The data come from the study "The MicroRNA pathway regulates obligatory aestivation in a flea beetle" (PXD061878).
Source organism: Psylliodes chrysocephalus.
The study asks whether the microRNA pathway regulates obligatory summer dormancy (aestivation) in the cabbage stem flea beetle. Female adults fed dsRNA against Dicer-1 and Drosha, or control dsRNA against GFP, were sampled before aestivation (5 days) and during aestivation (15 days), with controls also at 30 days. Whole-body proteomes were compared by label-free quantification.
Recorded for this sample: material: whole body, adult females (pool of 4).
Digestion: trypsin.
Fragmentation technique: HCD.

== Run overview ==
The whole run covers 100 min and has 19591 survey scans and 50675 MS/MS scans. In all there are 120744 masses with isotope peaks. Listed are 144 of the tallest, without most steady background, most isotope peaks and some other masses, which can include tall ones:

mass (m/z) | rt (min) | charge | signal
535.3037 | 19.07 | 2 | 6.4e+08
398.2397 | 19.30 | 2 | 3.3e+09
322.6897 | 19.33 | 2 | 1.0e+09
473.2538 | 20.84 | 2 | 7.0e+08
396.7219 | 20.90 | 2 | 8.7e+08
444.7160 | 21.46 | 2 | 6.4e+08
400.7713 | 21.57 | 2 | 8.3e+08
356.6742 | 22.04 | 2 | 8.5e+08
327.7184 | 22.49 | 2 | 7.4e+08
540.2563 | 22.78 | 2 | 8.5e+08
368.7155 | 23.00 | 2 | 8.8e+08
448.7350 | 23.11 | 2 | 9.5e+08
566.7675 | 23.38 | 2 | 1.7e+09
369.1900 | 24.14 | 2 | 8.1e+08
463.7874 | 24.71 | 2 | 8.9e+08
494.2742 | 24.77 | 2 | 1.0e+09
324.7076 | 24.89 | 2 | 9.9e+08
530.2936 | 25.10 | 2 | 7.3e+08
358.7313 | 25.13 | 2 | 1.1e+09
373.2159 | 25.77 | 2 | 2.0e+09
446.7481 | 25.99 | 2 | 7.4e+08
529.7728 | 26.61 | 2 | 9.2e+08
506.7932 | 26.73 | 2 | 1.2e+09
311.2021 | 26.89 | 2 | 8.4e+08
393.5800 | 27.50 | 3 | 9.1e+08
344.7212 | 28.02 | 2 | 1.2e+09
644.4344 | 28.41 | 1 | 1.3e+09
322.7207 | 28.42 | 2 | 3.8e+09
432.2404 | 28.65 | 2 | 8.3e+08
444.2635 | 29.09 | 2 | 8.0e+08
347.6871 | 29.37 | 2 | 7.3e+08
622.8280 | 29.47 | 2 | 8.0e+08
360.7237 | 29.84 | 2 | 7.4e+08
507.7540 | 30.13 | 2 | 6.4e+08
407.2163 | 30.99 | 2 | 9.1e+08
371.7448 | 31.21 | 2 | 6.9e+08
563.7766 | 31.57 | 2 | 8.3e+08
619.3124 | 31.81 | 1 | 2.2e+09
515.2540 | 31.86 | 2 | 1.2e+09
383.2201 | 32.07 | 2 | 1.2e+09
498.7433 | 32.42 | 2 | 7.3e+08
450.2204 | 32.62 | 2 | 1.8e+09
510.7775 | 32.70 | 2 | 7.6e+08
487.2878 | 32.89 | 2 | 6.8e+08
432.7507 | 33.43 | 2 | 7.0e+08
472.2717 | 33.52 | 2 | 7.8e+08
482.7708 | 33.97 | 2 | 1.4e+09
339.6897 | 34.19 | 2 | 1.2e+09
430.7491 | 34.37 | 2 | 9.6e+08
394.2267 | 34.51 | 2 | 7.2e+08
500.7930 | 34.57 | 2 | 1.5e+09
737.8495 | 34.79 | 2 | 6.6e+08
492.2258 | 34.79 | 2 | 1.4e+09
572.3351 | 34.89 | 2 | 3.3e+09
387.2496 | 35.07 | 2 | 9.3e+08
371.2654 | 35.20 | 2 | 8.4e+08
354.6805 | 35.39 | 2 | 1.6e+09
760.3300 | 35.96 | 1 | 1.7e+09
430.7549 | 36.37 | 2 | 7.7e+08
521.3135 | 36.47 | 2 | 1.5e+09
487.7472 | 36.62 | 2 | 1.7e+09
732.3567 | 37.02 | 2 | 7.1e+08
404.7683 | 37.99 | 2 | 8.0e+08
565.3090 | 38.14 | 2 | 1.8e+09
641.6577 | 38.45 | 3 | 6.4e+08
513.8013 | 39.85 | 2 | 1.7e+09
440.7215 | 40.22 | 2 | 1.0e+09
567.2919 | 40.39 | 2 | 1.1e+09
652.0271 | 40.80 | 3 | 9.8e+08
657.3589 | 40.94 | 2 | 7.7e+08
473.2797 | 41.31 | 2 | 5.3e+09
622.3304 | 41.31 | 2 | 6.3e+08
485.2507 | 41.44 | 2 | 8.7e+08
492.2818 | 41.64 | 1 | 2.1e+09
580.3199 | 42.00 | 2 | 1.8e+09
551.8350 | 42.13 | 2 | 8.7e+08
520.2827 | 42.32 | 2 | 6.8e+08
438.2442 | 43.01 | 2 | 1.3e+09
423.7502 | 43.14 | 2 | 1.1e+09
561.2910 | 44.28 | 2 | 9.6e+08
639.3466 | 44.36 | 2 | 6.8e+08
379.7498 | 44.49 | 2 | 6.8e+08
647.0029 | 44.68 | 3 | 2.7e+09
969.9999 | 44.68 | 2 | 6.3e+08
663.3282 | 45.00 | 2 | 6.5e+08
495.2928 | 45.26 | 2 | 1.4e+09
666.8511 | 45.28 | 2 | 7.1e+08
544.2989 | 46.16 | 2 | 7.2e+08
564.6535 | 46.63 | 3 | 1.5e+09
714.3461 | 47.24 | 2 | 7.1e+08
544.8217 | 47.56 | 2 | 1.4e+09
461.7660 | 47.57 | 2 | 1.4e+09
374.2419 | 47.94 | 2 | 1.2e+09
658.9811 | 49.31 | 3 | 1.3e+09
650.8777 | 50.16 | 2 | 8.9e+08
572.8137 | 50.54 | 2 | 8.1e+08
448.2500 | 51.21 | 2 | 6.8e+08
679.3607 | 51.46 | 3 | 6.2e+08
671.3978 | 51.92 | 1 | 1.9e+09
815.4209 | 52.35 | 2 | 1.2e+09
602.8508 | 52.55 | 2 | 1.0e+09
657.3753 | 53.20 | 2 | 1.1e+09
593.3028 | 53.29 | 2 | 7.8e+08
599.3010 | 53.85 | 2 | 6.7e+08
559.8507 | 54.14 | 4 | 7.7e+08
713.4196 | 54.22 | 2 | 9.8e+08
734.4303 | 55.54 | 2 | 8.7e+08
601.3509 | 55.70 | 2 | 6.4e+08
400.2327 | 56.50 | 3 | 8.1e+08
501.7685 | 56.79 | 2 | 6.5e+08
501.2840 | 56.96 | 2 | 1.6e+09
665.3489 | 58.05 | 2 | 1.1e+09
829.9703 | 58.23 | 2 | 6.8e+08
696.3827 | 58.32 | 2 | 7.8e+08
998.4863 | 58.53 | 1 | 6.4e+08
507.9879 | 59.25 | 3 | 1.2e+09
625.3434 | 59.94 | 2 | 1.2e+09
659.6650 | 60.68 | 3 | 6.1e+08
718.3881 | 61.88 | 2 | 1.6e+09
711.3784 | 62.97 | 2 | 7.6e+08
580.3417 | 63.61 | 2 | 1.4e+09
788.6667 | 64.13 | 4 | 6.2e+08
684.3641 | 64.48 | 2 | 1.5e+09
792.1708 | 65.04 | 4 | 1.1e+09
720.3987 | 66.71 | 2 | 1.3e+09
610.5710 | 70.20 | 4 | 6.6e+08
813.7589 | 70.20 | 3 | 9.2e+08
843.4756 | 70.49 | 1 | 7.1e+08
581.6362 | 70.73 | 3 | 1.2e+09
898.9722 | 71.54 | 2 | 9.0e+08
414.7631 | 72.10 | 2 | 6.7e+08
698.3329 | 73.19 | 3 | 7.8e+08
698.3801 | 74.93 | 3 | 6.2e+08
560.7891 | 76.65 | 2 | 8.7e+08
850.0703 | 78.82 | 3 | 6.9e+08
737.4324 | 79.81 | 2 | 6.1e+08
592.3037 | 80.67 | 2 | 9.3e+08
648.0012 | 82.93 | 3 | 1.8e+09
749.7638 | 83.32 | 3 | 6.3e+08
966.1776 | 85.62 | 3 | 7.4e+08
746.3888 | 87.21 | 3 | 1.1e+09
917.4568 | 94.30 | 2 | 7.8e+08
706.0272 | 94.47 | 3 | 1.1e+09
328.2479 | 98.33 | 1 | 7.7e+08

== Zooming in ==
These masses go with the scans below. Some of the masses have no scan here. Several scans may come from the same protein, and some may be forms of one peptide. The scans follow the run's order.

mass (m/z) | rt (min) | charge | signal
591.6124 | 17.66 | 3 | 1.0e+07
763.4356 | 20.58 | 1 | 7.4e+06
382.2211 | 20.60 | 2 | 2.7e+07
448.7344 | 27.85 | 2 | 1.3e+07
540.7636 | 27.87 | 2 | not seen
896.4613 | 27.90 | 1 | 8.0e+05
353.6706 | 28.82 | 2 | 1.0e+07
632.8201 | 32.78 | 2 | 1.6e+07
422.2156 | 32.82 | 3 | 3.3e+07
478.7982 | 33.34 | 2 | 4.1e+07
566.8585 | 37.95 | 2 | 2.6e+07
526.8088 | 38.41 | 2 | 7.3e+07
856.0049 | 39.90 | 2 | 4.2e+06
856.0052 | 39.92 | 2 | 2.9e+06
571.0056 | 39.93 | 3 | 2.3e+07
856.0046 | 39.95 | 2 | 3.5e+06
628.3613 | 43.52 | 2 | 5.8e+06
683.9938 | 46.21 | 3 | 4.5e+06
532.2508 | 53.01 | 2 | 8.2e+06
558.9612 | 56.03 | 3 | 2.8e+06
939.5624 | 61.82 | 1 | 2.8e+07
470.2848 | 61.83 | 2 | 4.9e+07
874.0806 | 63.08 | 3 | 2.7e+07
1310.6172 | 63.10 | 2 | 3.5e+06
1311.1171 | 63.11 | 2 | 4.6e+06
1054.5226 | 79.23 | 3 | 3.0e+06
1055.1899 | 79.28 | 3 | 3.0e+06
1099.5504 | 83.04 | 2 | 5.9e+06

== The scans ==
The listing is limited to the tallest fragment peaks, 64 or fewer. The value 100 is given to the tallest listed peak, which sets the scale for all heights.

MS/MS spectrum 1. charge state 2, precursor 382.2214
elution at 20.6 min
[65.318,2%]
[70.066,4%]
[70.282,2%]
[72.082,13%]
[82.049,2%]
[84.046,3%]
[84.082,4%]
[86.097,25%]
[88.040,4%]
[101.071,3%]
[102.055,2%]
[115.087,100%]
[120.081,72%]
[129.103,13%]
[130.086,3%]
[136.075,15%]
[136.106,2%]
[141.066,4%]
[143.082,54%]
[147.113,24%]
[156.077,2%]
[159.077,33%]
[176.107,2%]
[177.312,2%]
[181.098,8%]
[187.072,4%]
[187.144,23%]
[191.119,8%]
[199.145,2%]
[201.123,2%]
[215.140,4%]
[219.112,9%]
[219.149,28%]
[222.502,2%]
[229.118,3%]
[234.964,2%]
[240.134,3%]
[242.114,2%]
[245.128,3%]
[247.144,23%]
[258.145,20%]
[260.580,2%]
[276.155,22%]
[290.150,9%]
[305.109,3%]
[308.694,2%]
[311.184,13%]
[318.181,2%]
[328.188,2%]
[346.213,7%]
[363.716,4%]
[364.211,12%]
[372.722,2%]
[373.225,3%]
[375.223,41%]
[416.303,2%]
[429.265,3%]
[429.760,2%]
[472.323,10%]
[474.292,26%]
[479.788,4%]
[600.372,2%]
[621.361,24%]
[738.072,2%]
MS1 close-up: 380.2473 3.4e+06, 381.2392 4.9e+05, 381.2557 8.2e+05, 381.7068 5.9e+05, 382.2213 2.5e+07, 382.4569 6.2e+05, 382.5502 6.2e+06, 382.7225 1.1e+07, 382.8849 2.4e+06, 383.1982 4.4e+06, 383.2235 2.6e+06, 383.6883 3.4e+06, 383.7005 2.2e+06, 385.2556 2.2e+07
Peaks accounted for: {"y1": 147.113, "y2": 276.155, "y3": 375.223, "y4": 474.292, "y5": 621.361, "y5^2+": 311.184, "b2": 143.082, "b3": 290.150, "y1-H2O": 129.103, "y1-NH3": 130.086, "y2-H2O": 258.145, "a2": 115.087, "internal AF-CO": 191.119, "internal VV": 199.145, "internal VE-CO": 201.123, "internal AF": 219.112, "internal FV-CO": 219.149, "internal VE": 229.118, "internal FV": 247.144, "internal AFV": 318.181, "internal VVE": 328.188, "internal FVV": 346.213, "imm V": 72.082, "imm E-H2O": 84.046, "imm K-NH3": 84.082, "imm E": 102.055, "imm F": 120.081}
Best match: AAFVVEK [high, 99%]
Source protein: Prohibitin (PSYICH_LOCUS3127, A0A9P0CH14)

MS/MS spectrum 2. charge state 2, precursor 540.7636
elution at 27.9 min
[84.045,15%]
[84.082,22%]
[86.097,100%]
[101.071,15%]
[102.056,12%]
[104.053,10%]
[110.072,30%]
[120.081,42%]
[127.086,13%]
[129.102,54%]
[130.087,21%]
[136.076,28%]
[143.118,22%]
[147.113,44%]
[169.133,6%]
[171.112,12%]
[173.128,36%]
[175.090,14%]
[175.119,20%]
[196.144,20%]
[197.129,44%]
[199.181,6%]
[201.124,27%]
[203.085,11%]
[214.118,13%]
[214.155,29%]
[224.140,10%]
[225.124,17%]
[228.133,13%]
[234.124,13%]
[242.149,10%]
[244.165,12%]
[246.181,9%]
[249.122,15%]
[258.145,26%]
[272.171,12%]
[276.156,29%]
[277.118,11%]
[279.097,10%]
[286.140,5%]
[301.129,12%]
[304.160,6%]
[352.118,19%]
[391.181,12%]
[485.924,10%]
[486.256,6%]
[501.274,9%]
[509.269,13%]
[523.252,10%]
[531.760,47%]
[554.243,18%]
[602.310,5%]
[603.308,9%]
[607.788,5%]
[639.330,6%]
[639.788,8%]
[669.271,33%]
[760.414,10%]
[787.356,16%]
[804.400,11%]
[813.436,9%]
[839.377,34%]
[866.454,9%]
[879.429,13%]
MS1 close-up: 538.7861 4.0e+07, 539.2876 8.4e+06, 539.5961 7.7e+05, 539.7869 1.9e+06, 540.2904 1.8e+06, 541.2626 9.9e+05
Peaks accounted for: {"y1": 147.113, "y2": 276.156, "y3": 391.181, "y4": 554.243, "y5": 669.271, "y7": 839.377, "b2": 242.149, "y1-H2O": 129.102, "y1-NH3": 130.087, "y2-H2O": 258.145, "b2-H2O": 224.140, "b2-NH3": 225.124, "b5-H2O": 509.269, "b7-H2O": 787.356, "a1": 101.071, "a2": 214.155, "prec-H2O^2+": 531.760, "internal LG-CO": 143.118, "internal LG": 171.112, "internal DY": 279.097, "internal GLD": 286.140, "imm E-H2O": 84.045, "imm K-NH3": 84.082, "imm L/I": 86.097, "imm E": 102.056, "imm Y": 136.076}
Best match: QLGLDYDEK [high, 99%]
Source protein: Prohibitin (PSYICH_LOCUS3127, A0A9P0CH14)

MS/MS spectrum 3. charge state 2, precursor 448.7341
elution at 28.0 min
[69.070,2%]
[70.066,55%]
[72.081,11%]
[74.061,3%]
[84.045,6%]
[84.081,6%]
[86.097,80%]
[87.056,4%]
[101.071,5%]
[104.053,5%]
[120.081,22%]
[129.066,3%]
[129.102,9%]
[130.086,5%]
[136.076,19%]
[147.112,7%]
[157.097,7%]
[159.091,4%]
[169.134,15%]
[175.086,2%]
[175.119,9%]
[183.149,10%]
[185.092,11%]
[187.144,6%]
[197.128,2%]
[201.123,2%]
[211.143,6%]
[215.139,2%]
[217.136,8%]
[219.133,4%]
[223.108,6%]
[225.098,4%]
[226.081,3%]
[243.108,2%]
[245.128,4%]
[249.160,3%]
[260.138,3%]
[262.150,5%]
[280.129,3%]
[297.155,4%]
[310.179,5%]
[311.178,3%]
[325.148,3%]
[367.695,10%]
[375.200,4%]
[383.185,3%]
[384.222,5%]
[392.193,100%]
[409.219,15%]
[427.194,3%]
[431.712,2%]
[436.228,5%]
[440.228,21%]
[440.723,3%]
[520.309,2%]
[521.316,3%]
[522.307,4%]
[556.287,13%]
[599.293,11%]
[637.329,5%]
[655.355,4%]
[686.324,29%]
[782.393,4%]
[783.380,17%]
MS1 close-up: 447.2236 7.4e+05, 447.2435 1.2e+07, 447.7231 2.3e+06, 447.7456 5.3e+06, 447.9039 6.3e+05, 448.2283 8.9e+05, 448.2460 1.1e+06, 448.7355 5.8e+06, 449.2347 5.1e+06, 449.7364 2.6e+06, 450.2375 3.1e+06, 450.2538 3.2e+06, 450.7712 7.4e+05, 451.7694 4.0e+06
Peaks accounted for: {"y1": 175.119, "y3": 436.228, "y4": 599.293, "y5": 686.324, "y6": 783.380, "y6^2+": 392.193, "b2": 211.143, "y6-H2O^2+": 383.185, "a2": 183.149, "prec-NH3^2+": 440.228, "internal PS-CO": 157.097, "internal PS": 185.092, "imm P": 70.066, "imm L/I": 86.097, "imm N": 87.056, "imm F": 120.081, "imm Y": 136.076}
Best match: IPSYNFR [fairly high, 95%]
Source protein: Complex 1 LYR protein domain-containing protein (PSYICH_LOCUS2583, A0A9P0CKH9)

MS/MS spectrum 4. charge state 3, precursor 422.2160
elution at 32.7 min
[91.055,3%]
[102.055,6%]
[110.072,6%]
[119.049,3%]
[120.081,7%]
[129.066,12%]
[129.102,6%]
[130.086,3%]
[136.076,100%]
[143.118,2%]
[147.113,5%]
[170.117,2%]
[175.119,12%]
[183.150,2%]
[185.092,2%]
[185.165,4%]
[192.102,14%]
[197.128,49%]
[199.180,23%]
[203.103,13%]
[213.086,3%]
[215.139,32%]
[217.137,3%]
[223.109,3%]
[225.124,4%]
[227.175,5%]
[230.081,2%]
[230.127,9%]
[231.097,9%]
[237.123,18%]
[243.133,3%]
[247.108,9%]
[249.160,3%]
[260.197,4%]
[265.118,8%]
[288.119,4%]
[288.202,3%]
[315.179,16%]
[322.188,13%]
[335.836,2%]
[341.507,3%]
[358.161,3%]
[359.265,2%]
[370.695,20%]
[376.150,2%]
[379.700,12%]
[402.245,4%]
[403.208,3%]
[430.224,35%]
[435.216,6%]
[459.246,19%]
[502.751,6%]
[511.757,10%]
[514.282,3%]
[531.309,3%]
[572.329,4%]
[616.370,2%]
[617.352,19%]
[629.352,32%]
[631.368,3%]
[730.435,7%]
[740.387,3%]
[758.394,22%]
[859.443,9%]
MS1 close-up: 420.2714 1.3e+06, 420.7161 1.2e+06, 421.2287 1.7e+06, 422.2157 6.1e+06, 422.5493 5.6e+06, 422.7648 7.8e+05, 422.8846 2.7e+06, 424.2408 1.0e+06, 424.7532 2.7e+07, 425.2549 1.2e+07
Peaks accounted for: {"y1": 175.119, "y2": 322.188, "y3": 459.246, "y3^2+": 230.127, "y4": 572.329, "y5": 629.352, "y5^2+": 315.179, "y6": 758.394, "y6^2+": 379.700, "y7": 859.443, "y7^2+": 430.224, "y8^2+": 511.757, "y8^3+": 341.507, "b2": 243.133, "y6-H2O": 740.387, "y6-H2O^2+": 370.695, "y8-H2O^2+": 502.751, "b2-H2O": 225.124, "a1": 102.055, "a2": 215.139, "internal TE-CO": 203.103, "internal TE-H2O": 213.086, "internal TE": 231.097, "internal YT-CO": 237.123, "internal YT-H2O": 247.108, "internal YT": 265.118, "internal TEG": 288.119, "imm H": 110.072, "imm F": 120.081, "imm Y": 136.076}
Best match: EIYTEGLHFR [high, 99%]
Source protein: Prohibitin (PSYICH_LOCUS3127, A0A9P0CH14)

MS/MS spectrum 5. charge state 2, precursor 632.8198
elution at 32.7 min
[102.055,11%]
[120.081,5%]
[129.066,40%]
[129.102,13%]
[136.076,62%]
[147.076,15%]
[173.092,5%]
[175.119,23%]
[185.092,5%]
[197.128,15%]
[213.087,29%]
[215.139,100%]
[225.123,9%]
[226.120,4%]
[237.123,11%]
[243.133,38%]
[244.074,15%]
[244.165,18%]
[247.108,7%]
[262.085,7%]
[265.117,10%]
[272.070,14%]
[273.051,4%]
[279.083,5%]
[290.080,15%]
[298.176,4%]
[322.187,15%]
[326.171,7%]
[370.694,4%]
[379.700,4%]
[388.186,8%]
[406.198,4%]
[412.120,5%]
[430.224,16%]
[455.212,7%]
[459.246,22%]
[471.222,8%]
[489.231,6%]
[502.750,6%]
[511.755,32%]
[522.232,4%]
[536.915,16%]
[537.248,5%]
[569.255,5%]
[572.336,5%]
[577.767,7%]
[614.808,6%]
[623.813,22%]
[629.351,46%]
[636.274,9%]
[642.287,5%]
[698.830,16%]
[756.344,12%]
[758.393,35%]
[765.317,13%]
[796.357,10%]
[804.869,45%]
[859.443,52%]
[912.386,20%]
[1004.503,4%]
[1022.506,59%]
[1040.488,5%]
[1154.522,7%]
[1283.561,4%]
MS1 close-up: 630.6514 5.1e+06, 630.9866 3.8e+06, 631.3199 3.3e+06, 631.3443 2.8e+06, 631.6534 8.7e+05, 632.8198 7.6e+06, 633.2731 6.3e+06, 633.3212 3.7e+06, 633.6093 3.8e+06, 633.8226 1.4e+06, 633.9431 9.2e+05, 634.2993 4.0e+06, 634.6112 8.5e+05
The same neutral mass as scan 4, at another charge and at about the same time. The peaks in common include that scan's y3, y4, y5, y6, y6^2+, y7, y7^2+ and y8^2+.
Peaks accounted for: {"y1": 175.119, "y2": 322.187, "y3": 459.246, "y4": 572.336, "y5": 629.351, "y6": 758.393, "y6^2+": 379.700, "y7": 859.443, "y7^2+": 430.224, "y8": 1022.506, "y8^2+": 511.755, "b2": 243.133, "b3": 406.198, "y6-H2O^2+": 370.694, "y8-H2O": 1004.503, "y8-H2O^2+": 502.750, "b2-H2O": 225.123, "b3-H2O": 388.186, "b4-H2O": 489.231, "a1": 102.055, "a2": 215.139, "prec-H2O^2+": 623.813, "internal YT-CO": 237.123, "internal YT-H2O": 247.108, "internal YT": 265.117, "imm F": 120.081, "imm Y": 136.076}
Best match: EIYTEGLHFR [high, 99%]
Source protein: Prohibitin (PSYICH_LOCUS3127, A0A9P0CH14)
Probably co-isolated: EC(+57.02)PDIENKFENTMDR, charge 3, m/z 633.27; its peaks: b2 290.080, y4 522.232, y5 636.274, y6 765.317, y7 912.386, y8 1040.488, y9 1154.522, y10 1283.561

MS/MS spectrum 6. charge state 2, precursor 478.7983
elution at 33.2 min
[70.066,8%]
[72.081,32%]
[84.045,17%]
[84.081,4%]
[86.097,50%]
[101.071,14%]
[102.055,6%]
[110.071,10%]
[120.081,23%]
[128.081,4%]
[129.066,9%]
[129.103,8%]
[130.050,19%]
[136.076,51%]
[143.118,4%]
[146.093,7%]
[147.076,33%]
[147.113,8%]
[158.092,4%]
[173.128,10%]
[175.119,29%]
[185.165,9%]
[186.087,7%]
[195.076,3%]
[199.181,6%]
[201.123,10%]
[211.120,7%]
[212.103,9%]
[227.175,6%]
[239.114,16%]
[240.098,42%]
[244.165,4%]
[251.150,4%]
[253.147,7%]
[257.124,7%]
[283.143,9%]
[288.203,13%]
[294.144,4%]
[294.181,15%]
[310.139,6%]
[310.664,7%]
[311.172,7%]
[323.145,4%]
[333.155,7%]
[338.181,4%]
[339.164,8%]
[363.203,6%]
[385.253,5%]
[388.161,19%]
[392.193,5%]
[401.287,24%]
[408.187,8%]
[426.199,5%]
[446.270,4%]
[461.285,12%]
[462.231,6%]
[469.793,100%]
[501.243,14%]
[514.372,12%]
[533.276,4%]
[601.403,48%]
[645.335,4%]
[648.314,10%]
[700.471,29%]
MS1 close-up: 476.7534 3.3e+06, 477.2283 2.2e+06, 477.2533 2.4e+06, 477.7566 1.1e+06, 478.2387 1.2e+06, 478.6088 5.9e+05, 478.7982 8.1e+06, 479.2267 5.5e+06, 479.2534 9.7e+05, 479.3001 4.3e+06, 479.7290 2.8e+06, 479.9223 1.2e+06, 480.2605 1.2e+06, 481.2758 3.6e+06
Peaks accounted for: {"y1": 175.119, "y2": 288.203, "y3": 401.287, "y4": 514.372, "y5": 601.403, "y6": 700.471, "b2": 257.124, "y1-NH3": 158.092, "b2-H2O": 239.114, "b2-NH3": 240.098, "b3-H2O": 338.181, "b3-NH3": 339.164, "b4-NH3": 426.199, "a1": 101.071, "prec-H2O^2+": 469.793, "internal SL-CO": 173.128, "internal LL-CO": 199.181, "internal SL": 201.123, "internal LL": 227.175, "imm V": 72.081, "imm Q-NH3": 84.045, "imm L/I": 86.097}
Best match: QQVSLLIR [high, 99%]
Source protein: Prohibitin (PSYICH_LOCUS3127, A0A9P0CH14)

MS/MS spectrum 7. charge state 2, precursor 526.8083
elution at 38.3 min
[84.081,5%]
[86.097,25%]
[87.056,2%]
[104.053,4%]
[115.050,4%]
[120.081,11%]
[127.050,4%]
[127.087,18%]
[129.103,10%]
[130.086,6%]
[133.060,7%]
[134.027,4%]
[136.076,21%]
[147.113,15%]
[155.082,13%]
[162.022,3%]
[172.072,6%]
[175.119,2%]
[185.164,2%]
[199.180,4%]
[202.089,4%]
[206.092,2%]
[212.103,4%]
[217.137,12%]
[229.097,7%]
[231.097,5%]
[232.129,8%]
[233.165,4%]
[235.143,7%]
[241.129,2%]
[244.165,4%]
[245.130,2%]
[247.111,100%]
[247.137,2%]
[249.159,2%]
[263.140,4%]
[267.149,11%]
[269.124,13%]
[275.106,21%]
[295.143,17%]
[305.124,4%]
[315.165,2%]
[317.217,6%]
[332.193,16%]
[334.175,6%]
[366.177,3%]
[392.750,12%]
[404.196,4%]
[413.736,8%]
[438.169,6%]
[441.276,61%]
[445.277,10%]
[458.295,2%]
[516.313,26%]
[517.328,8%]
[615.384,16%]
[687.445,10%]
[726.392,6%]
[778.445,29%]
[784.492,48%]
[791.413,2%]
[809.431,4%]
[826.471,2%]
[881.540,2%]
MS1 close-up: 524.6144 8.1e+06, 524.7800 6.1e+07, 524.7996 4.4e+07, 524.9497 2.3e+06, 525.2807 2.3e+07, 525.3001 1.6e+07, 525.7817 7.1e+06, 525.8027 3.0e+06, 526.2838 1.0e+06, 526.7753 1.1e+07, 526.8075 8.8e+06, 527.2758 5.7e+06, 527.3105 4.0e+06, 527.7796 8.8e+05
Peaks accounted for: {"y1": 147.113, "y3": 317.217, "y5": 517.328, "y7": 687.445, "y8": 784.492, "y8^2+": 392.750, "y9": 881.540, "y9^2+": 441.276, "b2": 115.050, "b3": 172.072, "b4": 269.124, "b5": 366.177, "y1-H2O": 129.103, "y1-NH3": 130.086, "a2": 87.056, "a4": 241.129, "internal GGP": 212.103, "imm K-NH3": 84.081, "imm L/I": 86.097}
Best match: GGGPPGLSIGLK [high, 99%]
Source protein: Prohibitin (PSYICH_LOCUS3127, A0A9P0CH14)

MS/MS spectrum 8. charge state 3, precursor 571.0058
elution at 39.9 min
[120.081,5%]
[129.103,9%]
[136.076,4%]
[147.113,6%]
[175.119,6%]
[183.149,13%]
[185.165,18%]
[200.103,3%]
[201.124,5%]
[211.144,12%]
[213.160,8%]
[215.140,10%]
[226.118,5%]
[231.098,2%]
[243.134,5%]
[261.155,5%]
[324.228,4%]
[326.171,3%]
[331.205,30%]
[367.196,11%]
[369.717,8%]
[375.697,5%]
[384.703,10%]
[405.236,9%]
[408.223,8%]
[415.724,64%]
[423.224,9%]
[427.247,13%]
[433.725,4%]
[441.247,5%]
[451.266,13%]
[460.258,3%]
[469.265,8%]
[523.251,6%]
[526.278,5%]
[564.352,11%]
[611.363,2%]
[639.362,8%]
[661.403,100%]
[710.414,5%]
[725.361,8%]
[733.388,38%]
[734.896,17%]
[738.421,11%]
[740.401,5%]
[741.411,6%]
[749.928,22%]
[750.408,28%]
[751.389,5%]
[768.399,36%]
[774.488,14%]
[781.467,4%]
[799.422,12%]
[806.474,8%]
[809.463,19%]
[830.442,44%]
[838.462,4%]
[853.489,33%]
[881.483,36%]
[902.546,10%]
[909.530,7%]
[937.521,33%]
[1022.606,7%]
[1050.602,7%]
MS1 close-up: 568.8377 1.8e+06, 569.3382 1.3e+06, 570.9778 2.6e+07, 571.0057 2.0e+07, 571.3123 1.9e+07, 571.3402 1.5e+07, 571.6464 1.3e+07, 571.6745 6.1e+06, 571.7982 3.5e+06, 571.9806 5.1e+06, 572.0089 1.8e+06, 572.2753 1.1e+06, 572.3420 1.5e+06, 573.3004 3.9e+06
Peaks accounted for: {"y1": 175.119, "y3": 451.266, "y4": 564.352, "y5": 661.403, "y5^2+": 331.205, "y6": 774.488, "y7": 902.546, "y13^2+": 749.928, "y14^2+": 806.474, "b2": 213.160, "b7": 738.421, "b7^2+": 369.717, "b8": 809.463, "b8^2+": 405.236, "b9": 937.521, "b9^2+": 469.265, "b10": 1050.602, "y13-NH3^2+": 741.411, "b9-H2O^2+": 460.258, "a2": 185.165, "a8": 781.467, "a9": 909.530, "a10": 1022.606, "internal LPI": 324.228, "imm Y": 136.076}
Best match: VLSRPNAAQLPIIYR [high, 99%]
Source protein: Prohibitin (PSYICH_LOCUS3127, A0A9P0CH14)
Probably co-isolated: IEGRPGASLPPLDFNK, charge 3, m/z 570.98; its peaks: y1 147.113, b2 243.134, y2 261.155, y3 408.223, y4 523.251, y6 733.388, b8 768.399, y7 830.442, b9 881.483

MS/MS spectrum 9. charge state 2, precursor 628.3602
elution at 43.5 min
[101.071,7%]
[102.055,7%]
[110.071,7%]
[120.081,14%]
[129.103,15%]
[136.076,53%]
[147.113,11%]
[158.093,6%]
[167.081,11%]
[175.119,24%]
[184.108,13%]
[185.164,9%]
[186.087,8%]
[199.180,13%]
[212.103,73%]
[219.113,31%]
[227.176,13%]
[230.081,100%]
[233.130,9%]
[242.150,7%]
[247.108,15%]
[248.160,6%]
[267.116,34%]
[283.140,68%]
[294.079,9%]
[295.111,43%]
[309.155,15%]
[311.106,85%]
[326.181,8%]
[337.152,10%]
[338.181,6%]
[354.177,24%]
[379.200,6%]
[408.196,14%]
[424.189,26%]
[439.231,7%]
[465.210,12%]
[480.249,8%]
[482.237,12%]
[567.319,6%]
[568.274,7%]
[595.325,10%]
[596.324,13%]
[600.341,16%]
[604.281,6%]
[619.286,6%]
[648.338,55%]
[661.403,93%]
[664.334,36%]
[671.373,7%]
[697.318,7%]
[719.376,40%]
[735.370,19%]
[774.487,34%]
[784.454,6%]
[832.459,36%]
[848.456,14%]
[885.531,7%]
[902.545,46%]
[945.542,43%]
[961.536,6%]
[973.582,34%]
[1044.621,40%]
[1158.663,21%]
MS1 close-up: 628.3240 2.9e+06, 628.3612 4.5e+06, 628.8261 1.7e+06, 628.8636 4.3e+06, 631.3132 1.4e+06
Compared with scan 8, the neutral mass is about 455.29 Da lighter. Shared peaks include scan 8's y1, y5, y6 and y7. Shifted by that mass: that scan's b7 to 283.140 (b3 here), b8 to 354.177 (b4 here), b9 to 482.237 (b5 here), b10 to 595.325 (b6 here).
Peaks accounted for: {"y1": 175.119, "y2": 338.181, "y5": 661.403, "y6": 774.487, "y7": 902.545, "y8": 973.582, "y9": 1044.621, "y10": 1158.663, "b2": 212.103, "b3": 283.140, "b4": 354.177, "b5": 482.237, "b6": 595.325, "y1-NH3": 158.093, "b4-NH3": 337.152, "b5-NH3": 465.210, "a2": 184.108, "a4": 326.181, "internal NA": 186.087, "internal II-CO": 199.180, "internal II": 227.176, "internal QL": 242.150, "imm Q": 101.071, "imm Y": 136.076}
Best match: PNAAQLPIIYR [high, 99%]
Source protein: Prohibitin (PSYICH_LOCUS3127, A0A9P0CH14)

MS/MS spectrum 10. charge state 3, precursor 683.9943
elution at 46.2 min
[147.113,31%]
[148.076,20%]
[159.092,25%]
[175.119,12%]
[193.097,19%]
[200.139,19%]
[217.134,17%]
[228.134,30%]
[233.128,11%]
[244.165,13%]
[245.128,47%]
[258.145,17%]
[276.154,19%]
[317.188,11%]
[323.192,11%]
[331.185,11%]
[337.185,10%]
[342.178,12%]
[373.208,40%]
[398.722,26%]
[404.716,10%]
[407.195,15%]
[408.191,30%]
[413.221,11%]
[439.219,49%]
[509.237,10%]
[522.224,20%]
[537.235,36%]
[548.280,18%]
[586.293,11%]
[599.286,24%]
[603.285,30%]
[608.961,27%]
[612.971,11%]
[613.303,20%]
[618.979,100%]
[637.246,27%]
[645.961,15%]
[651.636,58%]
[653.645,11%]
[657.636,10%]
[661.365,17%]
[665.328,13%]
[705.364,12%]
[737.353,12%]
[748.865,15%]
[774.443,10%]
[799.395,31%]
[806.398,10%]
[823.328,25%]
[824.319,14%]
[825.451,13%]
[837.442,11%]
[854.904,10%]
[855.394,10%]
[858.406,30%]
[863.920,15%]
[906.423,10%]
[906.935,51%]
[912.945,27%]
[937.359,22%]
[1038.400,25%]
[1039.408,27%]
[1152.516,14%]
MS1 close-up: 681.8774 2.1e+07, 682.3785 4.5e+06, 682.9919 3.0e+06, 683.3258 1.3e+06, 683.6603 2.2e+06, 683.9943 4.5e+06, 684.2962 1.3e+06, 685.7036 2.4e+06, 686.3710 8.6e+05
Peaks accounted for: no ion series assigned
Best match: unidentified

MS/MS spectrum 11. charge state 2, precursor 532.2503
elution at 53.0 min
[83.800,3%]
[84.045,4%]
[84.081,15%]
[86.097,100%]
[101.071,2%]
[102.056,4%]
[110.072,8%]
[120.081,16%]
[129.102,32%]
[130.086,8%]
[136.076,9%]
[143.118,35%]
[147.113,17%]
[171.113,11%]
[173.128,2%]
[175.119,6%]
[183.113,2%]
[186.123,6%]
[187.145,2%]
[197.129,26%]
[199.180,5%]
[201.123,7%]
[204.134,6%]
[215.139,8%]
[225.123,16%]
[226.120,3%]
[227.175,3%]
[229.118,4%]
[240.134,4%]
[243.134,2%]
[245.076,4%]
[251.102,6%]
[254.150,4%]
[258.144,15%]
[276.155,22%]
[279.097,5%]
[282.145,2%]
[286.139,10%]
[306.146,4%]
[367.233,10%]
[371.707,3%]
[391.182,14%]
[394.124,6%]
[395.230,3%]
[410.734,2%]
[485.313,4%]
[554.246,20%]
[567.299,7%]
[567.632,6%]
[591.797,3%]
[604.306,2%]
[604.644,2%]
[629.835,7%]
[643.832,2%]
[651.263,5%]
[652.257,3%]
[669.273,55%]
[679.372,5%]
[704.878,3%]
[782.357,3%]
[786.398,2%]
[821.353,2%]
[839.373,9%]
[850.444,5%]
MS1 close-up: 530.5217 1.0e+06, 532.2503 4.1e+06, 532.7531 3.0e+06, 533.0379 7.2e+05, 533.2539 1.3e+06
Compared with scan 2, this peptide measures about 17.03 Da lighter. Shared peaks include scan 2's y1, y2, y3, y4, y5 and y7. Moved by the same mass: scan 2's b2 to 225.123.
Peaks accounted for: {"y1": 147.113, "y2": 276.155, "y3": 391.182, "y4": 554.246, "y5": 669.273, "y6": 782.357, "y7": 839.373, "b2": 225.123, "b3": 282.145, "b4": 395.230, "y1-H2O": 129.102, "y1-NH3": 130.086, "y2-H2O": 258.144, "y5-H2O": 651.263, "a1": 84.045, "a2": 197.129, "a3": 254.150, "a4": 367.233, "internal LG-CO": 143.118, "internal LG": 171.113, "internal LD-CO": 201.123, "internal LD": 229.118, "internal DE": 245.076, "internal DY-CO": 251.102, "internal DY": 279.097, "internal GLD": 286.139, "internal DYD": 394.124, "imm K-NH3": 84.081, "imm L/I": 86.097, "imm Q": 101.071, "imm E": 102.056, "imm Y": 136.076}
Best match: (-17.03)-QLGLDYDEK [high, 99%]
Source protein: Prohibitin (PSYICH_LOCUS3127, A0A9P0CH14)

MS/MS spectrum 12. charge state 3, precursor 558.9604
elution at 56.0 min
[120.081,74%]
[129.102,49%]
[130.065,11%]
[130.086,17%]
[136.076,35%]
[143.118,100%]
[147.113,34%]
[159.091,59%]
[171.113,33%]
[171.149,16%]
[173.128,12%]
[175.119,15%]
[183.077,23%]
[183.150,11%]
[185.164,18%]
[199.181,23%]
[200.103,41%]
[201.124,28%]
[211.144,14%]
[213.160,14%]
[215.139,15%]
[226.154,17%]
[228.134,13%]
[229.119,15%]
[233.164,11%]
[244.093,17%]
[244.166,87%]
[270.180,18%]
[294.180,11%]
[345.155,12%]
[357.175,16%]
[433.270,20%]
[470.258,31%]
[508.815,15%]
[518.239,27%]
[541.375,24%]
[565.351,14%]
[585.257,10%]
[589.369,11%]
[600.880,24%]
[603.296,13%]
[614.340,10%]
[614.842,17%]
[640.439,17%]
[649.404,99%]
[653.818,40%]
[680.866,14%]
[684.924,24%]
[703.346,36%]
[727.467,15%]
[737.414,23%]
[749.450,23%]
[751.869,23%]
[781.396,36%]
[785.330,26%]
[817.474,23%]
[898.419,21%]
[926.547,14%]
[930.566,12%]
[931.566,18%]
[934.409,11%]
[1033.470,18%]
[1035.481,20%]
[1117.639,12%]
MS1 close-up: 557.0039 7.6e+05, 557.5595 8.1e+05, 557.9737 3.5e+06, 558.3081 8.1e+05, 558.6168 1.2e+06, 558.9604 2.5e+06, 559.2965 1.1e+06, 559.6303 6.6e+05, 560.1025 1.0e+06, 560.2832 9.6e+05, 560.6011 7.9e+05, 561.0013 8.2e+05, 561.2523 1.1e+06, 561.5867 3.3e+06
Peaks accounted for: {"y1": 147.113, "y2": 294.180, "y4": 585.257, "y6": 785.330, "y7": 898.419, "y8": 1035.481, "y8^2+": 518.239, "y10^2+": 603.296, "y11^2+": 653.818, "y12^2+": 703.346, "y14^2+": 781.396, "b2": 171.113, "b3": 270.180, "y1-H2O": 129.102, "y1-NH3": 130.086, "a2": 143.118, "imm F": 120.081}
Best match: LGVVTGLHLAEMC(+57.02)FK [high, 99%]
Source protein: Protein Malvolio (PSYICH_LOCUS1651, A0A9P0CGS7)

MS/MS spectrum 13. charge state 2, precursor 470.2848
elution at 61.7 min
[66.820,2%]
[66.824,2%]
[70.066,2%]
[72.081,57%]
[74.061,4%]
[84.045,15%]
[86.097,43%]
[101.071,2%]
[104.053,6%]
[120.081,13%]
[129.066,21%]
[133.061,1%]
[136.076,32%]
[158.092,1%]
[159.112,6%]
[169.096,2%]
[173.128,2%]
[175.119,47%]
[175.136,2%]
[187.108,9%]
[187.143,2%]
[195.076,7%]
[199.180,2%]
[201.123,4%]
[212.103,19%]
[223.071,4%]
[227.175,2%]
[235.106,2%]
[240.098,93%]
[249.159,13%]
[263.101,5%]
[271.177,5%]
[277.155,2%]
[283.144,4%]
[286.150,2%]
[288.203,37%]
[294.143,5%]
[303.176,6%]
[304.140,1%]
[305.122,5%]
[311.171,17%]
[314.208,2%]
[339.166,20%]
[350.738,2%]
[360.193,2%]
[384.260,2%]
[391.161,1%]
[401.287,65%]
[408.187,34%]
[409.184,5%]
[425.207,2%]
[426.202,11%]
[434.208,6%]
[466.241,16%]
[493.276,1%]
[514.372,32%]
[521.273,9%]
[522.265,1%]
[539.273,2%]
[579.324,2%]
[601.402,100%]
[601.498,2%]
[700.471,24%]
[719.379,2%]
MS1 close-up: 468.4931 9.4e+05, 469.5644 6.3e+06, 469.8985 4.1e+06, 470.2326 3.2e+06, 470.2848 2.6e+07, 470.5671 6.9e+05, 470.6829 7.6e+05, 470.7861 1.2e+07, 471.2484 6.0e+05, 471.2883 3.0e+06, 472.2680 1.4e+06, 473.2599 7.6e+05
Relative to scan 6, the neutral mass is about 17.03 Da lighter. Shared peaks include scan 6's y1, y2, y3, y4, y5 and y6. Moved by the same mass: scan 6's b2 to 240.098.
Peaks accounted for: {"y1": 175.119, "y2": 288.203, "y3": 401.287, "y4": 514.372, "y5": 601.402, "y6": 700.471, "y6^2+": 350.738, "b2": 240.098, "b3": 339.166, "b4": 426.202, "y1-NH3": 158.092, "y2-NH3": 271.177, "y3-NH3": 384.260, "b2-NH3": 223.071, "b4-H2O": 408.187, "b5-H2O": 521.273, "a1": 84.045, "a2": 212.103, "a3": 311.171, "internal VS-CO": 159.112, "internal VS-H2O": 169.096, "internal SL-CO": 173.128, "internal VS": 187.108, "internal LL-CO": 199.180, "internal SL": 201.123, "internal LL": 227.175, "internal SLL": 314.208, "imm V": 72.081, "imm L/I": 86.097, "imm Q": 101.071}
Best match: (-17.03)-QQVSLLIR [high, 99%]
Source protein: Prohibitin (PSYICH_LOCUS3127, A0A9P0CH14)

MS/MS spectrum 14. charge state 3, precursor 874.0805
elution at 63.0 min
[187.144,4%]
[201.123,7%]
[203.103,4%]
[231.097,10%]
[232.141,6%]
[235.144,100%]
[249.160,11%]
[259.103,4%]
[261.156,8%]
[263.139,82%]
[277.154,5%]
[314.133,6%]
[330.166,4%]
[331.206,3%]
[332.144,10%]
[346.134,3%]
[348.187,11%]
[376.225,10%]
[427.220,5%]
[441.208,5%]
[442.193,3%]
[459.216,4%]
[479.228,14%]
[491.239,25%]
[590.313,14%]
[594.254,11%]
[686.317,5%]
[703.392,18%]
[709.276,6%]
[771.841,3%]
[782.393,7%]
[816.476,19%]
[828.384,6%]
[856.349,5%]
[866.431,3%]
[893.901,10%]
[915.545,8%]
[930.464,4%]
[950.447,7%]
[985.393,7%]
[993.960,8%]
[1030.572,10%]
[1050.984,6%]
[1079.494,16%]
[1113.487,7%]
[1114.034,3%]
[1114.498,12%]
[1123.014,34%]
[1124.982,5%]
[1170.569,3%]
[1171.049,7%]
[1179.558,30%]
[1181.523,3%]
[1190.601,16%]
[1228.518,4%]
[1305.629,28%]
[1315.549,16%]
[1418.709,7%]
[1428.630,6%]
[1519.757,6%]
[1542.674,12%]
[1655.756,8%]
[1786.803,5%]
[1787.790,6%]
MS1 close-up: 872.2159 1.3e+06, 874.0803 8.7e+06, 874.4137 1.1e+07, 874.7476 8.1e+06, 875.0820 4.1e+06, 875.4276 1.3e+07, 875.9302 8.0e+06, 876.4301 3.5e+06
Peaks accounted for: {"y2": 261.156, "y3": 348.187, "y4": 479.228, "y5": 594.254, "y6": 709.276, "y7": 856.349, "y8": 985.393, "y9": 1113.487, "y10": 1228.518, "y11": 1315.549, "y12": 1428.630, "y13": 1542.674, "y13^2+": 771.841, "y14": 1655.756, "y14^2+": 828.384, "y15": 1786.803, "y15^2+": 893.901, "y16^2+": 950.447, "y17^2+": 993.960, "y18^2+": 1050.984, "y19^2+": 1079.494, "y20^2+": 1123.014, "y21^2+": 1179.558, "b2": 263.139, "b3": 376.225, "y20-NH3^2+": 1114.498, "y21-NH3^2+": 1171.049, "a2": 235.144, "internal LS": 201.123, "internal YL-CO": 249.160, "internal SGN": 259.103, "internal YL": 277.154, "internal SGNS": 346.134}
Best match: VYLSGNSLMLNISDKEFDDMSNK [high, 99%]
Source protein: Prohibitin (PSYICH_LOCUS3127, A0A9P0CH14)

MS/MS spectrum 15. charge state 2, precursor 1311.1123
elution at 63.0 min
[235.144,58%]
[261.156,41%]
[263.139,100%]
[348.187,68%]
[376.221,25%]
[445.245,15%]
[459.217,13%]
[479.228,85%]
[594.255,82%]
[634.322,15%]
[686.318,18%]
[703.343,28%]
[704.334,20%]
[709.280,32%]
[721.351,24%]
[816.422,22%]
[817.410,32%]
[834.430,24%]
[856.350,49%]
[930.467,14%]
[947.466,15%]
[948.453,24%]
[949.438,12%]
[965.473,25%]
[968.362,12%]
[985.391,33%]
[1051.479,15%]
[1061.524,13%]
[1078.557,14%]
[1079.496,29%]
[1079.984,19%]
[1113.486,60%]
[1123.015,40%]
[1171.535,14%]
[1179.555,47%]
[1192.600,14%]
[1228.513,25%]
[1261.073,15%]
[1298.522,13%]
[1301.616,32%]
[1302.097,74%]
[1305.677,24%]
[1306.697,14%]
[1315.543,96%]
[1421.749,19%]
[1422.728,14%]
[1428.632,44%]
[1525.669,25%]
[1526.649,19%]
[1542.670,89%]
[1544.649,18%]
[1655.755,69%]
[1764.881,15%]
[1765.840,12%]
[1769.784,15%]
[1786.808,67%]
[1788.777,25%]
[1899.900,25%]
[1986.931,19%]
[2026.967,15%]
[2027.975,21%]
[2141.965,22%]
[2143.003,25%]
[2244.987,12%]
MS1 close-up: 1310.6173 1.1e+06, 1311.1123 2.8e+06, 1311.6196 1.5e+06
Peaks accounted for: {"y2": 261.156, "y3": 348.187, "y4": 479.228, "y5": 594.255, "y6": 709.280, "y7": 856.350, "y8": 985.391, "y9": 1113.486, "y10": 1228.513, "y11": 1315.543, "y12": 1428.632, "y13": 1542.670, "y14": 1655.755, "y15": 1786.808, "y16": 1899.900, "y17": 1986.931, "y19^2+": 1079.496, "y20": 2244.987, "y20^2+": 1123.015, "y21^2+": 1179.555, "y22^2+": 1261.073, "b2": 263.139, "b3": 376.221, "b6": 634.322, "b7": 721.351, "b8": 834.430, "b9": 965.473, "b10": 1078.557, "b11": 1192.600, "b12": 1305.677, "b16": 1764.881, "b18": 2026.967, "y8-NH3": 968.362, "y11-NH3": 1298.522, "y15-NH3": 1769.784, "b4-H2O": 445.245, "b7-H2O": 703.343, "b8-H2O": 816.422, "b8-NH3": 817.410, "b9-H2O": 947.466, "b9-NH3": 948.453, "b10-NH3": 1061.524, "b21-H2O^2+": 1171.535, "a2": 235.144, "prec-H2O^2+": 1301.616, "prec-NH3^2+": 1302.097, "b18 isotope": 2027.975}
Best match: VYLSGNSLMLNISDKEFDDMSNK selected as M+1 [high, 99%]
Source protein: Prohibitin (PSYICH_LOCUS3127, A0A9P0CH14)

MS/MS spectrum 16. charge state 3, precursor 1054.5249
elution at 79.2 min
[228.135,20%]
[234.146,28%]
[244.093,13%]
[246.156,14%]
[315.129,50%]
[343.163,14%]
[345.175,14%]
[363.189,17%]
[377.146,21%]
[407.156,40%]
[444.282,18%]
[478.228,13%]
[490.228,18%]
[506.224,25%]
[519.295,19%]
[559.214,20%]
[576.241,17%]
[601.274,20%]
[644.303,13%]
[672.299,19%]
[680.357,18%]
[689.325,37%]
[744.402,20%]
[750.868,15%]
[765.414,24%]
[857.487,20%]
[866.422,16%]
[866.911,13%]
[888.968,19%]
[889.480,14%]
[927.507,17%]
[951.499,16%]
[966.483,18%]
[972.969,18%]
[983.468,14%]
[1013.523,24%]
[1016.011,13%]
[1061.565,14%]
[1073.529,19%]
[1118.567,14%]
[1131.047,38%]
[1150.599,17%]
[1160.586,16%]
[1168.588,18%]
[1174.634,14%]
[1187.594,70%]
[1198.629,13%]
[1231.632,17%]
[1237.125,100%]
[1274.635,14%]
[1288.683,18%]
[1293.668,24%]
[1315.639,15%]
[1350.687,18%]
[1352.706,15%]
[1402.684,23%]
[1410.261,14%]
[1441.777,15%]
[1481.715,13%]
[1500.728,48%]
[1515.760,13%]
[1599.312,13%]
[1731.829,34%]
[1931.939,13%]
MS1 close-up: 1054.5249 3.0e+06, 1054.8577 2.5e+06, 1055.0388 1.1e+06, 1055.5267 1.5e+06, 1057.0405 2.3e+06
Peaks accounted for: {"y2": 234.146, "y3": 363.189, "y9": 983.468, "y11": 1168.588, "y12": 1315.639, "y13": 1402.684, "y14": 1515.760, "y16": 1731.829, "y16^2+": 866.422, "y18": 1931.939, "y18^2+": 966.483, "y19^2+": 1016.011, "y20^2+": 1073.529, "y21^2+": 1131.047, "y22^2+": 1187.594, "y23^2+": 1237.125, "y24^2+": 1293.668, "y25^2+": 1350.687, "y27^2+": 1481.715, "b3": 315.129, "b5": 576.241, "b6": 689.325, "y3-H2O": 345.175, "b5-NH3": 559.214, "b6-NH3": 672.299, "internal NI": 228.135, "internal QD": 244.093, "internal DFN": 377.146, "internal DFNI": 490.228}
Best match: AQDFNIVLDDVSITDLSFGKDYTAAVESK [high, 99%]
Source protein: Prohibitin (PSYICH_LOCUS3127, A0A9P0CH14)

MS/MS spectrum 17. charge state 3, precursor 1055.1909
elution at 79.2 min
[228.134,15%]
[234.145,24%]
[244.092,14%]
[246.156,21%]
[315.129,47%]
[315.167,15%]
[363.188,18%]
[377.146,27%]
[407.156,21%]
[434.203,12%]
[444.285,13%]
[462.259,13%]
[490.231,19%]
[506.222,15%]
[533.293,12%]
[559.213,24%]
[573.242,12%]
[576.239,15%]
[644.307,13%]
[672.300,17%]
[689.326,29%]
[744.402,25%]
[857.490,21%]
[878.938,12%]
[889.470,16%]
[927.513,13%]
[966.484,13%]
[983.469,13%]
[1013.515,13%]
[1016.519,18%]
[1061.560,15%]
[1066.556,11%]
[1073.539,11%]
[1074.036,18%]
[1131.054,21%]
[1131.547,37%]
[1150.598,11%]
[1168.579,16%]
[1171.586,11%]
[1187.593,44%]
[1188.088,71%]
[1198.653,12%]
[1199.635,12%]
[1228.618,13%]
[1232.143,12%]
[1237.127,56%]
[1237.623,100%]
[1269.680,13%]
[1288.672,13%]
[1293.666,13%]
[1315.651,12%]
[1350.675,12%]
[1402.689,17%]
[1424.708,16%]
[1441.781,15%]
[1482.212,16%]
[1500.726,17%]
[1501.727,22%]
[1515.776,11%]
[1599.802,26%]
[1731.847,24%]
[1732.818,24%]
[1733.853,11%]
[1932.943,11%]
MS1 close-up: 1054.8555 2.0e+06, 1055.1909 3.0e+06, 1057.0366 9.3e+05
Peaks accounted for: {"y2": 234.145, "y3": 363.188, "y4": 462.259, "y5": 533.293, "y9": 983.469, "y11": 1168.579, "y12": 1315.651, "y13": 1402.689, "y14": 1515.776, "y16": 1731.847, "y18^2+": 966.484, "y20^2+": 1073.539, "y21^2+": 1131.054, "y22^2+": 1187.593, "y23^2+": 1237.127, "y24^2+": 1293.666, "b3": 315.129, "b5": 576.239, "b6": 689.326, "b9": 1016.519, "b10": 1131.547, "b25^2+": 1350.675, "y23-NH3^2+": 1228.618, "b5-NH3": 559.213, "b6-NH3": 672.300, "internal NI": 228.134, "internal QD": 244.092, "internal DFN": 377.146, "internal DFNI": 490.231, "y20^2+ isotope": 1074.036, "y22^2+ isotope": 1188.088, "y23^2+ isotope": 1237.623}
Best match: AQDFNIVLDDVSITDLSFGKDYTAAVESK selected as M+2 [high, 99%]
Source protein: Prohibitin (PSYICH_LOCUS3127, A0A9P0CH14)

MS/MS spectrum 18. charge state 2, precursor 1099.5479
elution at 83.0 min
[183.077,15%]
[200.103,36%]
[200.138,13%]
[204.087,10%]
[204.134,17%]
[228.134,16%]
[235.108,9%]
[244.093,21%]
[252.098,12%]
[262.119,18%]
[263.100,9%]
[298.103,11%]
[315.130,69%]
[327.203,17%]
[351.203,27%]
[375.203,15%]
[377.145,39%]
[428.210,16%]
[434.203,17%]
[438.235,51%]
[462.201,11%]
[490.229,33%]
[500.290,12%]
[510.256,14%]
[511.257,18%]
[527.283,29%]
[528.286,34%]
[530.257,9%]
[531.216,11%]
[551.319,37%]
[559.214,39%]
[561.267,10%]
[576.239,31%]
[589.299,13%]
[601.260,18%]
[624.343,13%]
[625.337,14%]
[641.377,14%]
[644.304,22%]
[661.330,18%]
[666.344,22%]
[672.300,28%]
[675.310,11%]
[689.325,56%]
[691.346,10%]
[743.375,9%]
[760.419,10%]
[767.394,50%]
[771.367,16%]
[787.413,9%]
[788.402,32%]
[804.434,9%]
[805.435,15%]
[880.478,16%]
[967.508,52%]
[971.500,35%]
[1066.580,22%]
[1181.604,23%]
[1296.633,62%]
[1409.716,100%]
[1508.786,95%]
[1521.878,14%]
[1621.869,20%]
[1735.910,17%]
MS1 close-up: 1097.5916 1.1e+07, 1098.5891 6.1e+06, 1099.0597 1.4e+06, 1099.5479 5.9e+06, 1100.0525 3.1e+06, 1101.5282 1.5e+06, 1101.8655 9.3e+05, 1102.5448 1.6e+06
Peaks accounted for: {"y2": 204.134, "y3": 351.203, "y4": 438.235, "y5": 551.319, "y6": 666.344, "y7": 767.394, "y8": 880.478, "y9": 967.508, "y10": 1066.580, "y11": 1181.604, "y12": 1296.633, "y13": 1409.716, "y14": 1508.786, "y15": 1621.869, "y16": 1735.910, "b2": 200.103, "b3": 315.130, "b4": 462.201, "b5": 576.239, "b6": 689.325, "b7": 788.402, "b2-NH3": 183.077, "b3-NH3": 298.103, "b5-NH3": 559.214, "b6-NH3": 672.300, "b7-NH3": 771.367, "a4": 434.203, "a6": 661.330, "internal NI-CO": 200.138, "internal NI": 228.134, "internal SF": 235.108, "internal QD": 244.093, "internal FN": 262.119, "internal DF": 263.100, "internal NIV": 327.203, "internal FNI": 375.203, "internal DFN": 377.145, "internal DFNI": 490.229}
Best match: AQDFNIVLDDVSITDLSFGK selected as M+1 [fairly high, 90%]
Source protein: Prohibitin (PSYICH_LOCUS3127, A0A9P0CH14)

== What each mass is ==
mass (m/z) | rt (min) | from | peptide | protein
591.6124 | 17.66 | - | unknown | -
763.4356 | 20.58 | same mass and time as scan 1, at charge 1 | AAFVVEK | Prohibitin (A0A9P0CH14)
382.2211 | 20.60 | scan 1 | AAFVVEK | Prohibitin (A0A9P0CH14)
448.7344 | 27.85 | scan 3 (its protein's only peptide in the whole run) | IPSYNFR | Complex 1 LYR protein domain-containing protein (A0A9P0CKH9) (rests on one peptide)
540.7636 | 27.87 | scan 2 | QLGLDYDEK | Prohibitin (A0A9P0CH14)
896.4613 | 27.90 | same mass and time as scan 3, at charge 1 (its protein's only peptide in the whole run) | IPSYNFR | Complex 1 LYR protein domain-containing protein (A0A9P0CKH9) (rests on one peptide)
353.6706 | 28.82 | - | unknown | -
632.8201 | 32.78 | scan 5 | EIYTEGLHFR | Prohibitin (A0A9P0CH14)
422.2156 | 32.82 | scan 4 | EIYTEGLHFR | Prohibitin (A0A9P0CH14)
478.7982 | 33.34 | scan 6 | QQVSLLIR | Prohibitin (A0A9P0CH14)
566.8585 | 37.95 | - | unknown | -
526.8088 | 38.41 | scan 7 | GGGPPGLSIGLK | Prohibitin (A0A9P0CH14)
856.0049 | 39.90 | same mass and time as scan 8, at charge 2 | VLSRPNAAQLPIIYR | Prohibitin (A0A9P0CH14)
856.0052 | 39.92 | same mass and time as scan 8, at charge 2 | VLSRPNAAQLPIIYR | Prohibitin (A0A9P0CH14)
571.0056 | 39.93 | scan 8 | VLSRPNAAQLPIIYR | Prohibitin (A0A9P0CH14)
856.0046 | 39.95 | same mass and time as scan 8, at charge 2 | VLSRPNAAQLPIIYR | Prohibitin (A0A9P0CH14)
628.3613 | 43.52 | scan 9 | PNAAQLPIIYR | Prohibitin (A0A9P0CH14)
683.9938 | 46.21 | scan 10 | unknown | -
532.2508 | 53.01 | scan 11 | (-17.03)-QLGLDYDEK | Prohibitin (A0A9P0CH14)
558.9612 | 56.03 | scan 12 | LGVVTGLHLAEMC(+57.02)FK | Protein Malvolio (A0A9P0CGS7)
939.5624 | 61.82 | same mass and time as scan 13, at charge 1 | (-17.03)-QQVSLLIR | Prohibitin (A0A9P0CH14)
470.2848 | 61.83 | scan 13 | (-17.03)-QQVSLLIR | Prohibitin (A0A9P0CH14)
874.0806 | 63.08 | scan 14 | VYLSGNSLMLNISDKEFDDMSNK | Prohibitin (A0A9P0CH14)
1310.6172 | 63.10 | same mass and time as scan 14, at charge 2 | VYLSGNSLMLNISDKEFDDMSNK | Prohibitin (A0A9P0CH14)
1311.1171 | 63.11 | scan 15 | VYLSGNSLMLNISDKEFDDMSNK selected as M+1 | Prohibitin (A0A9P0CH14)
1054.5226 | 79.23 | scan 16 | AQDFNIVLDDVSITDLSFGKDYTAAVESK | Prohibitin (A0A9P0CH14)
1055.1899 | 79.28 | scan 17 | AQDFNIVLDDVSITDLSFGKDYTAAVESK selected as M+2 | Prohibitin (A0A9P0CH14)
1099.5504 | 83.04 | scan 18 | AQDFNIVLDDVSITDLSFGK selected as M+1 | Prohibitin (A0A9P0CH14)

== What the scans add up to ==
- Scans 1, 2, 4, 5, 6, 7, 8, 9, 11, 13, 14, 15, 16, 17 and 18: 10 peptides of Prohibitin (PSYICH_LOCUS3127, A0A9P0CH14). These scans cover residues 16-27, 64-73, 110-133, 160-167, 174-202, 212-218 and 273-295 of its 332 residues.